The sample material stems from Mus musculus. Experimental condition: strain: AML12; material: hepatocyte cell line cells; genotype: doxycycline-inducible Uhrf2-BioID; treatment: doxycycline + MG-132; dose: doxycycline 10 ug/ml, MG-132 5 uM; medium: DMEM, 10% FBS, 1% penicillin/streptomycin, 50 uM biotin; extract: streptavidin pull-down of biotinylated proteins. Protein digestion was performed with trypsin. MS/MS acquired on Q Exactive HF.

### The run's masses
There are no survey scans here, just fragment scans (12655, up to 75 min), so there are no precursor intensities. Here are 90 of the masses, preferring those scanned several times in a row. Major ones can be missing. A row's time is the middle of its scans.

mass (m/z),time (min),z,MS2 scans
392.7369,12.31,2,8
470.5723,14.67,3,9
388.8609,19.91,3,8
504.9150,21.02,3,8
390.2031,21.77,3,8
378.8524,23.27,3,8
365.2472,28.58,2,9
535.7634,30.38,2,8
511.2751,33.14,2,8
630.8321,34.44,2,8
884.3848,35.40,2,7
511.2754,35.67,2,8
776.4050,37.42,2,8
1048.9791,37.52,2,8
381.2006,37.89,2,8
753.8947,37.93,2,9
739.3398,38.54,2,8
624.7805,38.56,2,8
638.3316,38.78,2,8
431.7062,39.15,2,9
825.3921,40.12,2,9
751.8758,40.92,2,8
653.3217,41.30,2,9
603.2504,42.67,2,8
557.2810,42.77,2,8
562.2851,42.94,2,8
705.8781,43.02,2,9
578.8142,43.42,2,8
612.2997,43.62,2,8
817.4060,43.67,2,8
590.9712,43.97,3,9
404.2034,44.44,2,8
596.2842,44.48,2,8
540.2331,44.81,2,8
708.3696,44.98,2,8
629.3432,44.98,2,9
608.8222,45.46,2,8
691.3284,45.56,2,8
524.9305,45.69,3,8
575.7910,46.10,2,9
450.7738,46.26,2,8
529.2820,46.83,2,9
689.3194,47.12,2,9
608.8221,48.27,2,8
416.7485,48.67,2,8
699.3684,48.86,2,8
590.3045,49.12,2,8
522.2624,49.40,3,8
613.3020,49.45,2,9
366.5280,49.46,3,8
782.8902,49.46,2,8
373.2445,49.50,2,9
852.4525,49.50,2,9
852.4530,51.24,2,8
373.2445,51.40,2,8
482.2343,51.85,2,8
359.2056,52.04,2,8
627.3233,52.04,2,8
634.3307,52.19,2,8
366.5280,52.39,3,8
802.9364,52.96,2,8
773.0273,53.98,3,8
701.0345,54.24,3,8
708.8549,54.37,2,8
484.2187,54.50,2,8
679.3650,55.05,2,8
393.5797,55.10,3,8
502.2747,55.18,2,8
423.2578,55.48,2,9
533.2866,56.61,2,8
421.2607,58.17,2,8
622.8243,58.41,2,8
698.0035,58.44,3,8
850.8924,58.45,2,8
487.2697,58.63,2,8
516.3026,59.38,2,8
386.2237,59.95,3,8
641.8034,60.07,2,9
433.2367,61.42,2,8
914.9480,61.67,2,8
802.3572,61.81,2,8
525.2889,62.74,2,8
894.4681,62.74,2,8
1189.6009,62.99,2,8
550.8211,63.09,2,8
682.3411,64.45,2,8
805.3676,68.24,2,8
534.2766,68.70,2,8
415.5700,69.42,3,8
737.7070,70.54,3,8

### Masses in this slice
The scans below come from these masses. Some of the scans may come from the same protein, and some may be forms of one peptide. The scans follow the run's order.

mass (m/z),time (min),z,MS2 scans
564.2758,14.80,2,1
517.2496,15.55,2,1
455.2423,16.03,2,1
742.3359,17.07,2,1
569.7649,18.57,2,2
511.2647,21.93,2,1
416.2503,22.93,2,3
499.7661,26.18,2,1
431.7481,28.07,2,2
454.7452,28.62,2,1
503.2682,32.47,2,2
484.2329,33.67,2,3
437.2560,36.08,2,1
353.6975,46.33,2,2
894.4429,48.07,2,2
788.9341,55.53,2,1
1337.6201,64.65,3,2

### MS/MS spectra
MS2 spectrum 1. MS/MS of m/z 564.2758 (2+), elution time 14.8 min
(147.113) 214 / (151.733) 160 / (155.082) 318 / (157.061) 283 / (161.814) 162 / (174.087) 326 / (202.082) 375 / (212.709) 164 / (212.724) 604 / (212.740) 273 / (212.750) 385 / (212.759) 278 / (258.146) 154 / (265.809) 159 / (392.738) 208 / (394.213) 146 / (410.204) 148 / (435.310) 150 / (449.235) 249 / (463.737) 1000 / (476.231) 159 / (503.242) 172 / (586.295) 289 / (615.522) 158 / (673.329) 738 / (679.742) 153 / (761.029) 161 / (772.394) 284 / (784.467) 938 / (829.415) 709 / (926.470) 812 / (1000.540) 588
Interpreted peaks: y1 +K at 147.11, y4 +SSQ at 449.24, y5 +H at 586.30, y6 +S at 673.33, y7 +V at 772.39, y8 +G at 829.42, y9 +P at 926.47, y9^2+ at 463.74, b2 +NS at 202.08, y2-17 at 258.15, a2 at 174.09, int(PG) at 155.08
Sequence: NSPGVSHSSQK - 99%

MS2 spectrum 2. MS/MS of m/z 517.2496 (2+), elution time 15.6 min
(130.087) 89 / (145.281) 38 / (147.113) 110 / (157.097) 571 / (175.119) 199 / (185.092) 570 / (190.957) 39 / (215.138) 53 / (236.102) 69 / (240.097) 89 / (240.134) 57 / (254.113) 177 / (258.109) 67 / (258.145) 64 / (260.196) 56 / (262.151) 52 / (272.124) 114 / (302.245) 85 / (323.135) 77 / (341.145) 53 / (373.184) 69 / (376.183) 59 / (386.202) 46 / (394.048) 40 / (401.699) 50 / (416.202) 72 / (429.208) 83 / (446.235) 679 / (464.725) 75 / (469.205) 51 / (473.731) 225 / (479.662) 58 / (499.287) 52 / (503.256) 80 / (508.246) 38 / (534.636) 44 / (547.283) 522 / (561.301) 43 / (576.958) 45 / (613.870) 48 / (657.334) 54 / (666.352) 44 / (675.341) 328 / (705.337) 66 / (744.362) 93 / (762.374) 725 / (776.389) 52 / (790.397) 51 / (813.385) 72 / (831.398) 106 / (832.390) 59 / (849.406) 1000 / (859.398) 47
Interpreted peaks: y1 +R at 175.12, y2 +S at 262.15, y4 +PS at 446.24, y5 +T at 547.28, y6 +Q at 675.34, y7 +S at 762.37, y8 +S at 849.41, y9^2+ +P at 473.73, b2 +SP at 185.09, b3 +S at 272.12, y4-17 at 429.21, y6-18 at 657.33, y7-18 at 744.36, y8-18 at 831.40, y8-18^2+ at 416.20, y9-18^2+ at 464.73, b3-18 at 254.11, b4-18 at 341.15, b5-18 at 469.21, a2 at 157.10, precursor-18^2+ at 508.25
Sequence: SPSSQTPSSR - 99%

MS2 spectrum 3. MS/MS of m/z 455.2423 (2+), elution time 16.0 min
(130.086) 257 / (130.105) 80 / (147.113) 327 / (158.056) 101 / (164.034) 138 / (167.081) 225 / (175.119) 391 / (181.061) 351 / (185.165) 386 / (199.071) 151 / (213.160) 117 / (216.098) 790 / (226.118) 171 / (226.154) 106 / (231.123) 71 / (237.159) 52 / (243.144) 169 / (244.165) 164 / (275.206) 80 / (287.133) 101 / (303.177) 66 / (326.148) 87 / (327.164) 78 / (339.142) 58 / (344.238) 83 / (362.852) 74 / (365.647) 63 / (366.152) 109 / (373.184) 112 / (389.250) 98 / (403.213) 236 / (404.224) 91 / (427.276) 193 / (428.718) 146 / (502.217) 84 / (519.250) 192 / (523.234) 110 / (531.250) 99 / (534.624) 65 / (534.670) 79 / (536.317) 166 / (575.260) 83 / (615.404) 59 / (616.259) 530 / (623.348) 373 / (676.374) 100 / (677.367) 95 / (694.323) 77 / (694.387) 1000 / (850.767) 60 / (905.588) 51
Interpreted peaks: y1 +K at 147.11, y2 +K at 275.21, y3 +N at 389.25, y4 +F at 536.32, y5 +S at 623.35, y6 +A at 694.39, b2 +SQ at 216.10, b3 +A at 287.13, y1-17 at 130.09, y5-18^2+ at 303.18, y6-18 at 676.37, y7-17^2+ at 403.21, b2-17 at 199.07, b7-18^2+ at 373.18, int(NK) at 243.14
Sequence: SQASFNKK - 99%

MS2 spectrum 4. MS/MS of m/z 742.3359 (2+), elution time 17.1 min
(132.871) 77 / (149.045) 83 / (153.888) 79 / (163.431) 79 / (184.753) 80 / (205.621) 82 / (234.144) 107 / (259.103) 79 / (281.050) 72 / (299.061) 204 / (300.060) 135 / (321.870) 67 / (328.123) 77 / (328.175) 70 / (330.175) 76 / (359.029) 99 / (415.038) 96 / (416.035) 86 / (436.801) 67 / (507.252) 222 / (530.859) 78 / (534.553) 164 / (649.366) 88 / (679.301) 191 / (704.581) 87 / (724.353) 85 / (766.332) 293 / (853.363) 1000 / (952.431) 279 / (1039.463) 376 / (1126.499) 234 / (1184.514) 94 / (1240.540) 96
Interpreted peaks: y5 at 507.25, y7 +GD at 679.30, y8 +S at 766.33, y9 +S at 853.36, y10 +V at 952.43, y11 +S at 1039.46, y12 +S at 1126.50, y14 +GG at 1240.54, int(GSGG) at 259.10
Sequence: VGSGGSSVSSGDASSSR - 99%

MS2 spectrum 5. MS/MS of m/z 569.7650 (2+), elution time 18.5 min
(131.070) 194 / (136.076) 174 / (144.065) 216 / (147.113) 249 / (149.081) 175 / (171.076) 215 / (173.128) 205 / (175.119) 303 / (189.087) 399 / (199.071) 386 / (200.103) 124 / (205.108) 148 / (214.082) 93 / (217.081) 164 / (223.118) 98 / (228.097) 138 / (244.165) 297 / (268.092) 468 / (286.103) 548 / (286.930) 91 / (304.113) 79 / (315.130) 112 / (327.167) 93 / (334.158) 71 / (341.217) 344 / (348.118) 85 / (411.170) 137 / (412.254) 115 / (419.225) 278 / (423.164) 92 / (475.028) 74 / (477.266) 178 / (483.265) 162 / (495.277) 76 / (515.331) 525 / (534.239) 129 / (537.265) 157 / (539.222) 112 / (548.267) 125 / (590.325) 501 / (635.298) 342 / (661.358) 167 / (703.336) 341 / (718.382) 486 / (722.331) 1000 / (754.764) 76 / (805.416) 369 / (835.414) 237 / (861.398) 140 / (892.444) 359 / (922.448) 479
Interpreted peaks: y1 +K at 147.11, y4 +GNT at 419.23, y5 +E at 548.27, y6 +S at 635.30, y7 +S at 722.33, y8 +L at 835.41, y9 +S at 922.45, b2 +DT at 217.08, b3 +S at 304.11, b2-18 at 199.07, b3-18 at 286.10, a2 at 189.09
Sequence: DTSLSSEGNTK - 99%
Likely also present: SGTSSGAGGSITR [z=2] - y1 at 175.12, y6 at 590.33, y7 at 661.36, y8 at 718.38, y9 at 805.42, y10 at 892.44

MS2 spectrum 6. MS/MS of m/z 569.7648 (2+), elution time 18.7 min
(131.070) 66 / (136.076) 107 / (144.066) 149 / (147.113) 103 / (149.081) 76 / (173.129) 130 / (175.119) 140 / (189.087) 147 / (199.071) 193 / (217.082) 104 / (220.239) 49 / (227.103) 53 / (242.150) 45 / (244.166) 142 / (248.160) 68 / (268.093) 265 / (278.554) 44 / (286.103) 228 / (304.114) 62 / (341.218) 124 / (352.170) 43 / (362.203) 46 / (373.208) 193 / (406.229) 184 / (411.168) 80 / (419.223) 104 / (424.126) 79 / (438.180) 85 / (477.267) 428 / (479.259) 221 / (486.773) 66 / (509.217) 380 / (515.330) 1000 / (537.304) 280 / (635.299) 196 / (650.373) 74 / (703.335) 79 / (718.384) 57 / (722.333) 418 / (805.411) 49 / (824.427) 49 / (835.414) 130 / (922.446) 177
The same precursor as scan 5 and at about the same time. The peaks in common include that scan's b2, b3, y1, y4, y6, y7, y8 and y9.
Interpreted peaks: y1 +K at 147.11, y2 +T at 248.16, y3 +N at 362.20, y4 +G at 419.22, y6 +SE at 635.30, y7 +S at 722.33, y8 +L at 835.41, y9 +S at 922.45, b2 +DT at 217.08, b3 +S at 304.11, b2-18 at 199.07, b3-18 at 286.10, a2 at 189.09
Sequence: DTSLSSEGNTK - 99%

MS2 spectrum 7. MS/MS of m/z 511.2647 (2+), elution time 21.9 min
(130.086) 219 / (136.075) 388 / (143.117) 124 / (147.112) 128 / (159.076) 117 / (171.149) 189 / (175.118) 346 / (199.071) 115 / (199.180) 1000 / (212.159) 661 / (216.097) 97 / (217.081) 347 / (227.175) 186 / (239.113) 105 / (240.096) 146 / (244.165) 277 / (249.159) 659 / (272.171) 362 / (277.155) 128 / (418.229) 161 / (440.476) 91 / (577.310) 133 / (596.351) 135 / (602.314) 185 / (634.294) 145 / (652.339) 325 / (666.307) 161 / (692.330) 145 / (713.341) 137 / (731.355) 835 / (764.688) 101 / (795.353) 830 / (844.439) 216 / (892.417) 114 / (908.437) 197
Interpreted peaks: y1 +K at 147.11, y2 +P at 244.17, y4 +SS at 418.23, y6 +TM[+15.9949] at 666.31, y7 +E at 795.35, y8 +I at 908.44, b2 +II at 227.18, y1-17 at 130.09, y6-64 at 602.31, y7-64 at 731.36, y8-64 at 844.44, a2 at 199.18
Sequence: IIETM[+15.9949]SSPK - 99%

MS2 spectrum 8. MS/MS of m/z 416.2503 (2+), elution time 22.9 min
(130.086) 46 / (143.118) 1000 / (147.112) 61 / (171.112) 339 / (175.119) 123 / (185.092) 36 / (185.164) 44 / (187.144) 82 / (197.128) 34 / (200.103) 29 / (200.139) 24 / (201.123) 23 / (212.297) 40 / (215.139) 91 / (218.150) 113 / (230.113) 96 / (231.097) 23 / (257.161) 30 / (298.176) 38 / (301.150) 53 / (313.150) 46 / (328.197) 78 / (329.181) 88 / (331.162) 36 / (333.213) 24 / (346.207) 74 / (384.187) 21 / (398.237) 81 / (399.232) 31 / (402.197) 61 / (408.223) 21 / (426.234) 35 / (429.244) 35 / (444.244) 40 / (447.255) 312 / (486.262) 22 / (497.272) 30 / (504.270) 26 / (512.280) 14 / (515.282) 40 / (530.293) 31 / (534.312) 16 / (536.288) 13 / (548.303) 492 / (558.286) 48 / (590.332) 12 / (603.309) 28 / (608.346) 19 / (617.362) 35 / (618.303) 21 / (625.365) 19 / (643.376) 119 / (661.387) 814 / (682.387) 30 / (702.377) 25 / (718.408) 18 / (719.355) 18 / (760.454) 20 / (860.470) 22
Interpreted peaks: y1 +K at 147.11, y2 +A at 218.15, y3 +Q at 346.21, y4 +T at 447.26, y5 +T at 548.30, y6 +L at 661.39, y7 +V at 760.45, b2 +AV at 171.11, y1-17 at 130.09, y2-18 at 200.14, y2-17 at 201.12, y3-18 at 328.20, y3-17 at 329.18, y4-18 at 429.24, y5-18 at 530.29, y6-18 at 643.38, a2 at 143.12, int(LT-28) at 187.14, int(LT-18) at 197.13, int(QA) at 200.10, int(LT) at 215.14, int(TQ) at 230.11, int(TQA) at 301.15, int(TTQ-18) at 313.15, int(TTQ) at 331.16, int(TTQA) at 402.20, int(LTTQ) at 444.24
Sequence: AVLTTQAK - 99%

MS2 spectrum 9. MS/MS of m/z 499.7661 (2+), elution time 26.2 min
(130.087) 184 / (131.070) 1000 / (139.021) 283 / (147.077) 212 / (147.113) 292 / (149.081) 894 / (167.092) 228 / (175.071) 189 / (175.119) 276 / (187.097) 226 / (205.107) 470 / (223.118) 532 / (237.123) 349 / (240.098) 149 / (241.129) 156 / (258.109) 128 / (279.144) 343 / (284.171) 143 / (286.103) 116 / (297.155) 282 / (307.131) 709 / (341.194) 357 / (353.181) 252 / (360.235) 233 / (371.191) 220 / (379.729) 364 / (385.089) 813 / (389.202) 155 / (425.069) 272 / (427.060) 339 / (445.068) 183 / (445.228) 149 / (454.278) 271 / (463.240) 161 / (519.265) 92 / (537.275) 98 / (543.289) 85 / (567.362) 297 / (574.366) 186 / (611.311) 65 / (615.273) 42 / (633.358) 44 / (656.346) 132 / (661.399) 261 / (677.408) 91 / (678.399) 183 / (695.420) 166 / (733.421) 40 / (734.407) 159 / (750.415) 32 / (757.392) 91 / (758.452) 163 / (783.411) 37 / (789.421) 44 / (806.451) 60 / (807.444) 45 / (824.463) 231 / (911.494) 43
Interpreted peaks: y1 +K at 147.11, y2 +H at 284.17, y3 +G at 341.19, y4 +L at 454.28, y5 +L at 567.36, y6 +Q at 695.42, y7 +E at 824.46, y8 +S at 911.49, b2 +SS at 175.07, y1-17 at 130.09, y6-17 at 678.40, y7-18 at 806.45, y7-17 at 807.44, b3-18 at 286.10, a2 at 147.08, int(EQL-18) at 353.18, int(EQL) at 371.19
Sequence: SSEQLLGHK - 99%

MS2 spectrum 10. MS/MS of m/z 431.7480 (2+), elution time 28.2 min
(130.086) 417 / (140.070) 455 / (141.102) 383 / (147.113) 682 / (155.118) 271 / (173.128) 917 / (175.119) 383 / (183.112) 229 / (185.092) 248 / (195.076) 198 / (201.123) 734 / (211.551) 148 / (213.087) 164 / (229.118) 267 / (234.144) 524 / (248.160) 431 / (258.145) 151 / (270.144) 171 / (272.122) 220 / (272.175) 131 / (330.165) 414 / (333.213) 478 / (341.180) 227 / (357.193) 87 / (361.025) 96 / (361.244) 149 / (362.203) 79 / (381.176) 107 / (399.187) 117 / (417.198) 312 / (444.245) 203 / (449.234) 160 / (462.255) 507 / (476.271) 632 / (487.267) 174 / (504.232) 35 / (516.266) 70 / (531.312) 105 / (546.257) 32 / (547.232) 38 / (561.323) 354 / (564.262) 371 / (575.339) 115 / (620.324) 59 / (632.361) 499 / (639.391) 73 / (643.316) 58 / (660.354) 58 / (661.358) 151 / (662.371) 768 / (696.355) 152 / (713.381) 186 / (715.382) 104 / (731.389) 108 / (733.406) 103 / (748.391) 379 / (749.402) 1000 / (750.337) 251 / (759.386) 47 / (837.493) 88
Interpreted peaks: y1 +K at 147.11, y2 +S at 234.14, y3 +V at 333.21, y4 +E at 462.26, y5 +V at 561.32, y6 +T at 662.37, y7 +S at 749.40, b2 +LS at 201.12, y1-17 at 130.09, y4-18 at 444.25, y7-18 at 731.39, b2-18 at 183.11, a2 at 173.13, int(VE) at 229.12, int(TVE) at 330.17, int(STVE) at 417.20
Sequence: LSTVEVSK - 99%
Likely also present: LWDSSQK [z=2] - y3 at 362.20, y4 at 449.23, y5 at 564.26, y6 at 750.34

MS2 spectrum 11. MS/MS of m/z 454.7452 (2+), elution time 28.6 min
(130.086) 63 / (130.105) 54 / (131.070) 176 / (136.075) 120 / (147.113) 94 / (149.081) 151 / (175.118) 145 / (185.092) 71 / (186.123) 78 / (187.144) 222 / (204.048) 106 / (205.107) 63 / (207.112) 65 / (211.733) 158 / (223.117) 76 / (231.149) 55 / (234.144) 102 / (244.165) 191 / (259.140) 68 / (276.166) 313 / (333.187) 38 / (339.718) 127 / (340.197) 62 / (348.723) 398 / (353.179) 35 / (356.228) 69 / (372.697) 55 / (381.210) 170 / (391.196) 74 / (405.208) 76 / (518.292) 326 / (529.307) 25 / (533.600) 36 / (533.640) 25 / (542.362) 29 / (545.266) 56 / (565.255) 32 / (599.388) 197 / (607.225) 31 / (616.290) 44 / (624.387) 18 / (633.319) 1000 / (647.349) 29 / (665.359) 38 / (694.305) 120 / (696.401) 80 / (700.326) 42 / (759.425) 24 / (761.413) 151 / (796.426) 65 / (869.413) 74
Interpreted peaks: y1 +R at 175.12, y3 +ET at 405.21, y4 +L at 518.29, y6 +KD at 761.41, y6^2+ at 381.21, b2 +FK at 276.17, b3 +D at 391.20, b5 +LE at 633.32, y6-17^2+ at 372.70, b2-17 at 259.14, b5-17 at 616.29
Sequence: FKDLETR - 99%

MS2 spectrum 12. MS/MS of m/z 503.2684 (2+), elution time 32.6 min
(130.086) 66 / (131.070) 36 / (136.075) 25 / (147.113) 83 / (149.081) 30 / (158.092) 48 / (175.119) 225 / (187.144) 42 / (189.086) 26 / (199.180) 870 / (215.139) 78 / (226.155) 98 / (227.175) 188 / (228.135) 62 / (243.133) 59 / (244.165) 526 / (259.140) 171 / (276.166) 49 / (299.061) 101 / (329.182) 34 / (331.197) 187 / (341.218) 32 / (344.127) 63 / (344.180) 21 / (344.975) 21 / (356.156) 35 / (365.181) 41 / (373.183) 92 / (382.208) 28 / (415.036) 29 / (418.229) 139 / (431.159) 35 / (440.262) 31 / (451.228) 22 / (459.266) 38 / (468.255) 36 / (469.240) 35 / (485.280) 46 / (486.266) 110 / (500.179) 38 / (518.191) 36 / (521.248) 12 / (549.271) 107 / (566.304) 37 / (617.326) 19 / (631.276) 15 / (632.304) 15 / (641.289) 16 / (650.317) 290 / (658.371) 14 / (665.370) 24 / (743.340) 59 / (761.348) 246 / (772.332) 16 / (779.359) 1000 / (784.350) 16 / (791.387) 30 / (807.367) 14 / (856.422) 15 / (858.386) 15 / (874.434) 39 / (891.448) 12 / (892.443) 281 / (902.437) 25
Relative to scan 7, the neutral mass is about 15.99 Da lighter. The peaks in common include that scan's b2, y1, y2 and y4. Shifted by that mass: scan 7's y6 to 650.32, y7 to 779.36, y8 to 892.44.
Interpreted peaks: y1 +K at 147.11, y2 +P at 244.17, y3 +S at 331.20, y4 +S at 418.23, y5 +M at 549.27, y6 +T at 650.32, y7 +E at 779.36, y8 +I at 892.44, b2 +II at 227.18, y1-17 at 130.09, y2-18 at 226.16, y6-18 at 632.30, y7-18 at 761.35, y8-18 at 874.43, a2 at 199.18, int(IE-28) at 215.14, int(IE) at 243.13, int(IET) at 344.18
Sequence: IIETMSSPK - 99%

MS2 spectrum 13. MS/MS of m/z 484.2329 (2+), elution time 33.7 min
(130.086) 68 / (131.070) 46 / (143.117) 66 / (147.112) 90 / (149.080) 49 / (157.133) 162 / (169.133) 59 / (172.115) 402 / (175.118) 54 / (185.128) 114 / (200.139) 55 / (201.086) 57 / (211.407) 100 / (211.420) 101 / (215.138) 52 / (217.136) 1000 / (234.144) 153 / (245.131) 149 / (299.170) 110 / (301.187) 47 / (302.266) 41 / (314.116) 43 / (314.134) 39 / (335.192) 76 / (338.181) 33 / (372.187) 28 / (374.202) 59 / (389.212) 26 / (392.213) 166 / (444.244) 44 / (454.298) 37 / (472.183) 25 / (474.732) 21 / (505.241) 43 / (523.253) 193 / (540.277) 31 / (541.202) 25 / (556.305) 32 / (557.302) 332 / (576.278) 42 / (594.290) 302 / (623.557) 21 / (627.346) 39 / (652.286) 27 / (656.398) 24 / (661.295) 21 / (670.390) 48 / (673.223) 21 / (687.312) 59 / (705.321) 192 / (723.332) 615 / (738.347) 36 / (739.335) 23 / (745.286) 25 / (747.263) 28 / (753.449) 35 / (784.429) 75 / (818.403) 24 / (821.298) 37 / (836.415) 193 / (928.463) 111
Interpreted peaks: y1 +K at 147.11, y2 +S at 234.14, y3 +T at 335.19, y4 +G at 392.21, y5 +M at 523.25, y6 +A at 594.29, y7 +E at 723.33, y8 +L at 836.42, b2 +ML at 245.13, y1-17 at 130.09, y4-18 at 374.20, y5-18 at 505.24, y6-18 at 576.28, y7-18 at 705.32, y8-18 at 818.40, a2 at 217.14, int(EA) at 201.09
Sequence: MLEAMGTSK - 99%

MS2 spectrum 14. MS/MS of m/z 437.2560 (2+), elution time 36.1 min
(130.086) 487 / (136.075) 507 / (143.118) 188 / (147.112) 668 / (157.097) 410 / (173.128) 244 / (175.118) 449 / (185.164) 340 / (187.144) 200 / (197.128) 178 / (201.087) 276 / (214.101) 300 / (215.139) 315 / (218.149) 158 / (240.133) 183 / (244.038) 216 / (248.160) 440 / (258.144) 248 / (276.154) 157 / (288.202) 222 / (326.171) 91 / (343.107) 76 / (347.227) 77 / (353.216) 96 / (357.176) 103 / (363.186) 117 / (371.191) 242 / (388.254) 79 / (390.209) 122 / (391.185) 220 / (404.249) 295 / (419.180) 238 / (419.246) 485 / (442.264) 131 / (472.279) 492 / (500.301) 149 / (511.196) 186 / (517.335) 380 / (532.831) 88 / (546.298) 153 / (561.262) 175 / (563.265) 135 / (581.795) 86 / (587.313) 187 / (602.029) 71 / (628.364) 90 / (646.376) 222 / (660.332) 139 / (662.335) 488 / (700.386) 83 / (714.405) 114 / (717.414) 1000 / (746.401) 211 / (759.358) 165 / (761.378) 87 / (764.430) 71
Interpreted peaks: y1 +K at 147.11, y2 +T at 248.16, y3 +V at 347.23, y4 +G at 404.25, y5 +L at 517.34, y6 +E at 646.38, y7 +A at 717.41, b2 +GV at 157.10, b4 +AE at 357.18, y1-17 at 130.09, y6-18 at 628.36, y7-17 at 700.39, int(GVT-18) at 240.13, int(GVT) at 258.14, int(AELG) at 371.19
Sequence: GVAELGVTK - 99%

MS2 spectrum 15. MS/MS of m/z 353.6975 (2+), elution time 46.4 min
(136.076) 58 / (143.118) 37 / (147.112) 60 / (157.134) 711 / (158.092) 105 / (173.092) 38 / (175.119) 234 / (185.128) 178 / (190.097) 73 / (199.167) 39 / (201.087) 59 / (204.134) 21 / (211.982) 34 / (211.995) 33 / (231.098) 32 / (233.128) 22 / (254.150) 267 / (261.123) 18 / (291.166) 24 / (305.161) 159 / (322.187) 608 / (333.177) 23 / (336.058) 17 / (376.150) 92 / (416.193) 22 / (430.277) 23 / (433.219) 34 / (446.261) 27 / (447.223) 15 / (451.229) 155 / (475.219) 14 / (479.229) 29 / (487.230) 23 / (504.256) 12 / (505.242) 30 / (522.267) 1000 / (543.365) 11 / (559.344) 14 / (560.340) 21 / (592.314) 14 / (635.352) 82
Interpreted peaks: no ion series assigned
Sequence: no confident match

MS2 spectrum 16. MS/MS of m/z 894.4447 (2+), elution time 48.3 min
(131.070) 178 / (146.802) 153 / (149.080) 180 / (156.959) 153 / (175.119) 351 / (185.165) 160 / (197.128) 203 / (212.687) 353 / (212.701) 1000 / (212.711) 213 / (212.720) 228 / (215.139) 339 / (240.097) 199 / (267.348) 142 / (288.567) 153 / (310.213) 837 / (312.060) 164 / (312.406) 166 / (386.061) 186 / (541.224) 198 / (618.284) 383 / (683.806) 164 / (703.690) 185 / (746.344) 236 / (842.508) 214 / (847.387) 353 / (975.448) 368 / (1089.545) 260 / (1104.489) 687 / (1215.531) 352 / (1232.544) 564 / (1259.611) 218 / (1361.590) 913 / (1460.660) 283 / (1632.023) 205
Interpreted peaks: y1 +R at 175.12, y5 at 618.28, y6 +Q at 746.34, y7 +T at 847.39, y8 +Q at 975.45, y9 +E at 1104.49, y10 +Q at 1232.54, y11 +E at 1361.59, y12 +V at 1460.66, b2 +LT at 215.14, y10-17 at 1215.53, b2-18 at 197.13, b3-18 at 310.21
Sequence: LTLVEQEQTQAEQDR - 99%

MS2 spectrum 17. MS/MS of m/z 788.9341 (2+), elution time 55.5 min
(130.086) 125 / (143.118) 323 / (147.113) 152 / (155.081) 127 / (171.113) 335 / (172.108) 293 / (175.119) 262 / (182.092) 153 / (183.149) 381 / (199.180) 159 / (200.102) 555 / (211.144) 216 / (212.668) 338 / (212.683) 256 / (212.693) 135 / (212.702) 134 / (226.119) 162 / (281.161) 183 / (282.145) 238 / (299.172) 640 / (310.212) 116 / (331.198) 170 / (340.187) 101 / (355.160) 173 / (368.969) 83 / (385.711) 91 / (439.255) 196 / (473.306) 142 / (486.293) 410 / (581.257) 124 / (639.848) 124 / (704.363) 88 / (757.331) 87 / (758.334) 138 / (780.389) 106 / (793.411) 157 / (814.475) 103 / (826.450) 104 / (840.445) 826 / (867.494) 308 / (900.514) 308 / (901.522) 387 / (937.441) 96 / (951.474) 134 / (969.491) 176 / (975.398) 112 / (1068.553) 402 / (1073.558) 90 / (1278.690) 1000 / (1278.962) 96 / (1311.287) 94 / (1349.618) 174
Interpreted peaks: y1 +K at 147.11, y4 +PEI at 486.29, y7 +PQE at 840.45, y8 +E at 969.49, y9 +V at 1068.55, y11 +PI at 1278.69, y11^2+ at 639.85, b2 +QA at 200.10, b3 +V at 299.17, y1-17 at 130.09, y8-18 at 951.47, b2-18 at 182.09, b3-18 at 281.16, b3-17 at 282.15, b10-18 at 1073.56, a2 at 172.11, int(AV-28) at 143.12, int(AV) at 171.11, int(PI-28) at 183.15, int(PI) at 211.14, int(PQ) at 226.12, int(VPI) at 310.21, int(PEI) at 340.19, int(EPQ) at 355.16, int(PIVE) at 439.26, int(PQEPE) at 581.26
Sequence: QAVPIVEPQEPEIK - 99%

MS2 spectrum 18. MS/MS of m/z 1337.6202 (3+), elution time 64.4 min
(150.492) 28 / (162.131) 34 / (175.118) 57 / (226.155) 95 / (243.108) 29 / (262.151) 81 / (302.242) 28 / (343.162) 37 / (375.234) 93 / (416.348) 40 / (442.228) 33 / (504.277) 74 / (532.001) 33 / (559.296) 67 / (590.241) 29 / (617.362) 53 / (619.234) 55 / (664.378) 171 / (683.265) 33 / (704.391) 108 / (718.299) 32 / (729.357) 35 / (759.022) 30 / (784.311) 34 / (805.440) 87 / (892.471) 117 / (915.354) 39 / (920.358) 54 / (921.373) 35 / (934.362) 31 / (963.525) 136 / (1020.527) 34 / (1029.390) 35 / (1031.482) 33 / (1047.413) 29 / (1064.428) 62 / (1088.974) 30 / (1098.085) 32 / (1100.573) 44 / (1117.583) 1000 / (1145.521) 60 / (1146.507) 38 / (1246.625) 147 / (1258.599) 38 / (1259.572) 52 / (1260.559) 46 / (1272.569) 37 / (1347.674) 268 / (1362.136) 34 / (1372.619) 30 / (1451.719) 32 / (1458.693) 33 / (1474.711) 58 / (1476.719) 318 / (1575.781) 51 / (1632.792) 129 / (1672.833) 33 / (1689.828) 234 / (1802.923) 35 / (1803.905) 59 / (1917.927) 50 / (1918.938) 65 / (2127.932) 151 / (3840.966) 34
Interpreted peaks: y1 +R at 175.12, y2 +S at 262.15, y3 +I at 375.23, y4 +E at 504.28, y5 +L at 617.36, y6 +S at 704.39, y7 +T at 805.44, y8 +S at 892.47, y9 +Q at 1020.53, y10 +P at 1117.58, y10^2+ at 559.30, y11 +E at 1246.63, y12 +T at 1347.67, y13 +E at 1476.72, y14 +V at 1575.78, y15 +G at 1632.79, y16 +G at 1689.83, y17 +L at 1802.92, y18 +D at 1917.93, b6 at 590.24, b7 +Q at 718.30, b10 +TMN at 1064.43, y13-18 at 1458.69, b10-17 at 1047.41, int(PK) at 226.16, int(NQ) at 243.11, int(DLGG) at 343.16, int(PEYND) at 619.23, int(PKPEYN) at 729.36, y18 iso1 at 1918.94
Sequence: STGTENQTMNPKPEYNDSVDLGGVETEPQSTSLEISR - 99%

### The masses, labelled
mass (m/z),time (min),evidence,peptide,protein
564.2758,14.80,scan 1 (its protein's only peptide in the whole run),NSPGVSHSSQK,Casp8ap2 (rests on one peptide)
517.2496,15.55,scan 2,SPSSQTPSSR,Dtl
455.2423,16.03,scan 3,SQASFNKK,Tcf20
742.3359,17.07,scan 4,VGSGGSSVSSGDASSSR,Trim41
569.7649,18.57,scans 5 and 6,DTSLSSEGNTK,Tcf20
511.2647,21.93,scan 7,IIETM[+15.9949]SSPK,Kif20b
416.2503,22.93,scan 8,AVLTTQAK,Kif20b
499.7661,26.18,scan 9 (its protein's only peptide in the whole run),SSEQLLGHK,Mtbp (rests on one peptide)
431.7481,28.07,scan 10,LSTVEVSK,Kif20b
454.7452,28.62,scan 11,FKDLETR,Kif20b
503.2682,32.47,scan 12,IIETMSSPK,Kif20b
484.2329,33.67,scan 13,MLEAMGTSK,Fam32a
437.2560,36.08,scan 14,GVAELGVTK,Fam32a
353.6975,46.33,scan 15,unknown,-
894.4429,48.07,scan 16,LTLVEQEQTQAEQDR,Kif20b
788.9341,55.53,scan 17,QAVPIVEPQEPEIK,Tcf20
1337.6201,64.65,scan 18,STGTENQTMNPKPEYNDSVDLGGVETEPQSTSLEISR,Kif20b

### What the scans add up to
- Scans 3, 5, 6 and 17: 3 peptides of Transcription factor 20 (Tcf20, Q9EPQ8). These scans cover residues 617-627, 967-974 and 1628-1641 of its 1987 residues.
- Scans 7, 8, 10, 11, 12, 16 and 18: 6 peptides of Kinesin-like protein KIF20B (Kif20b, Q80WE4). These scans cover residues 1332-1346, 1369-1375, 1421-1428, 1511-1547 and 1705-1721 of its 1774 residues.
- Scans 13 and 14: 2 peptides of Protein FAM32A (Fam32a, Q9CR80). These scans cover residues 16-24 and 37-45 of its 112 residues.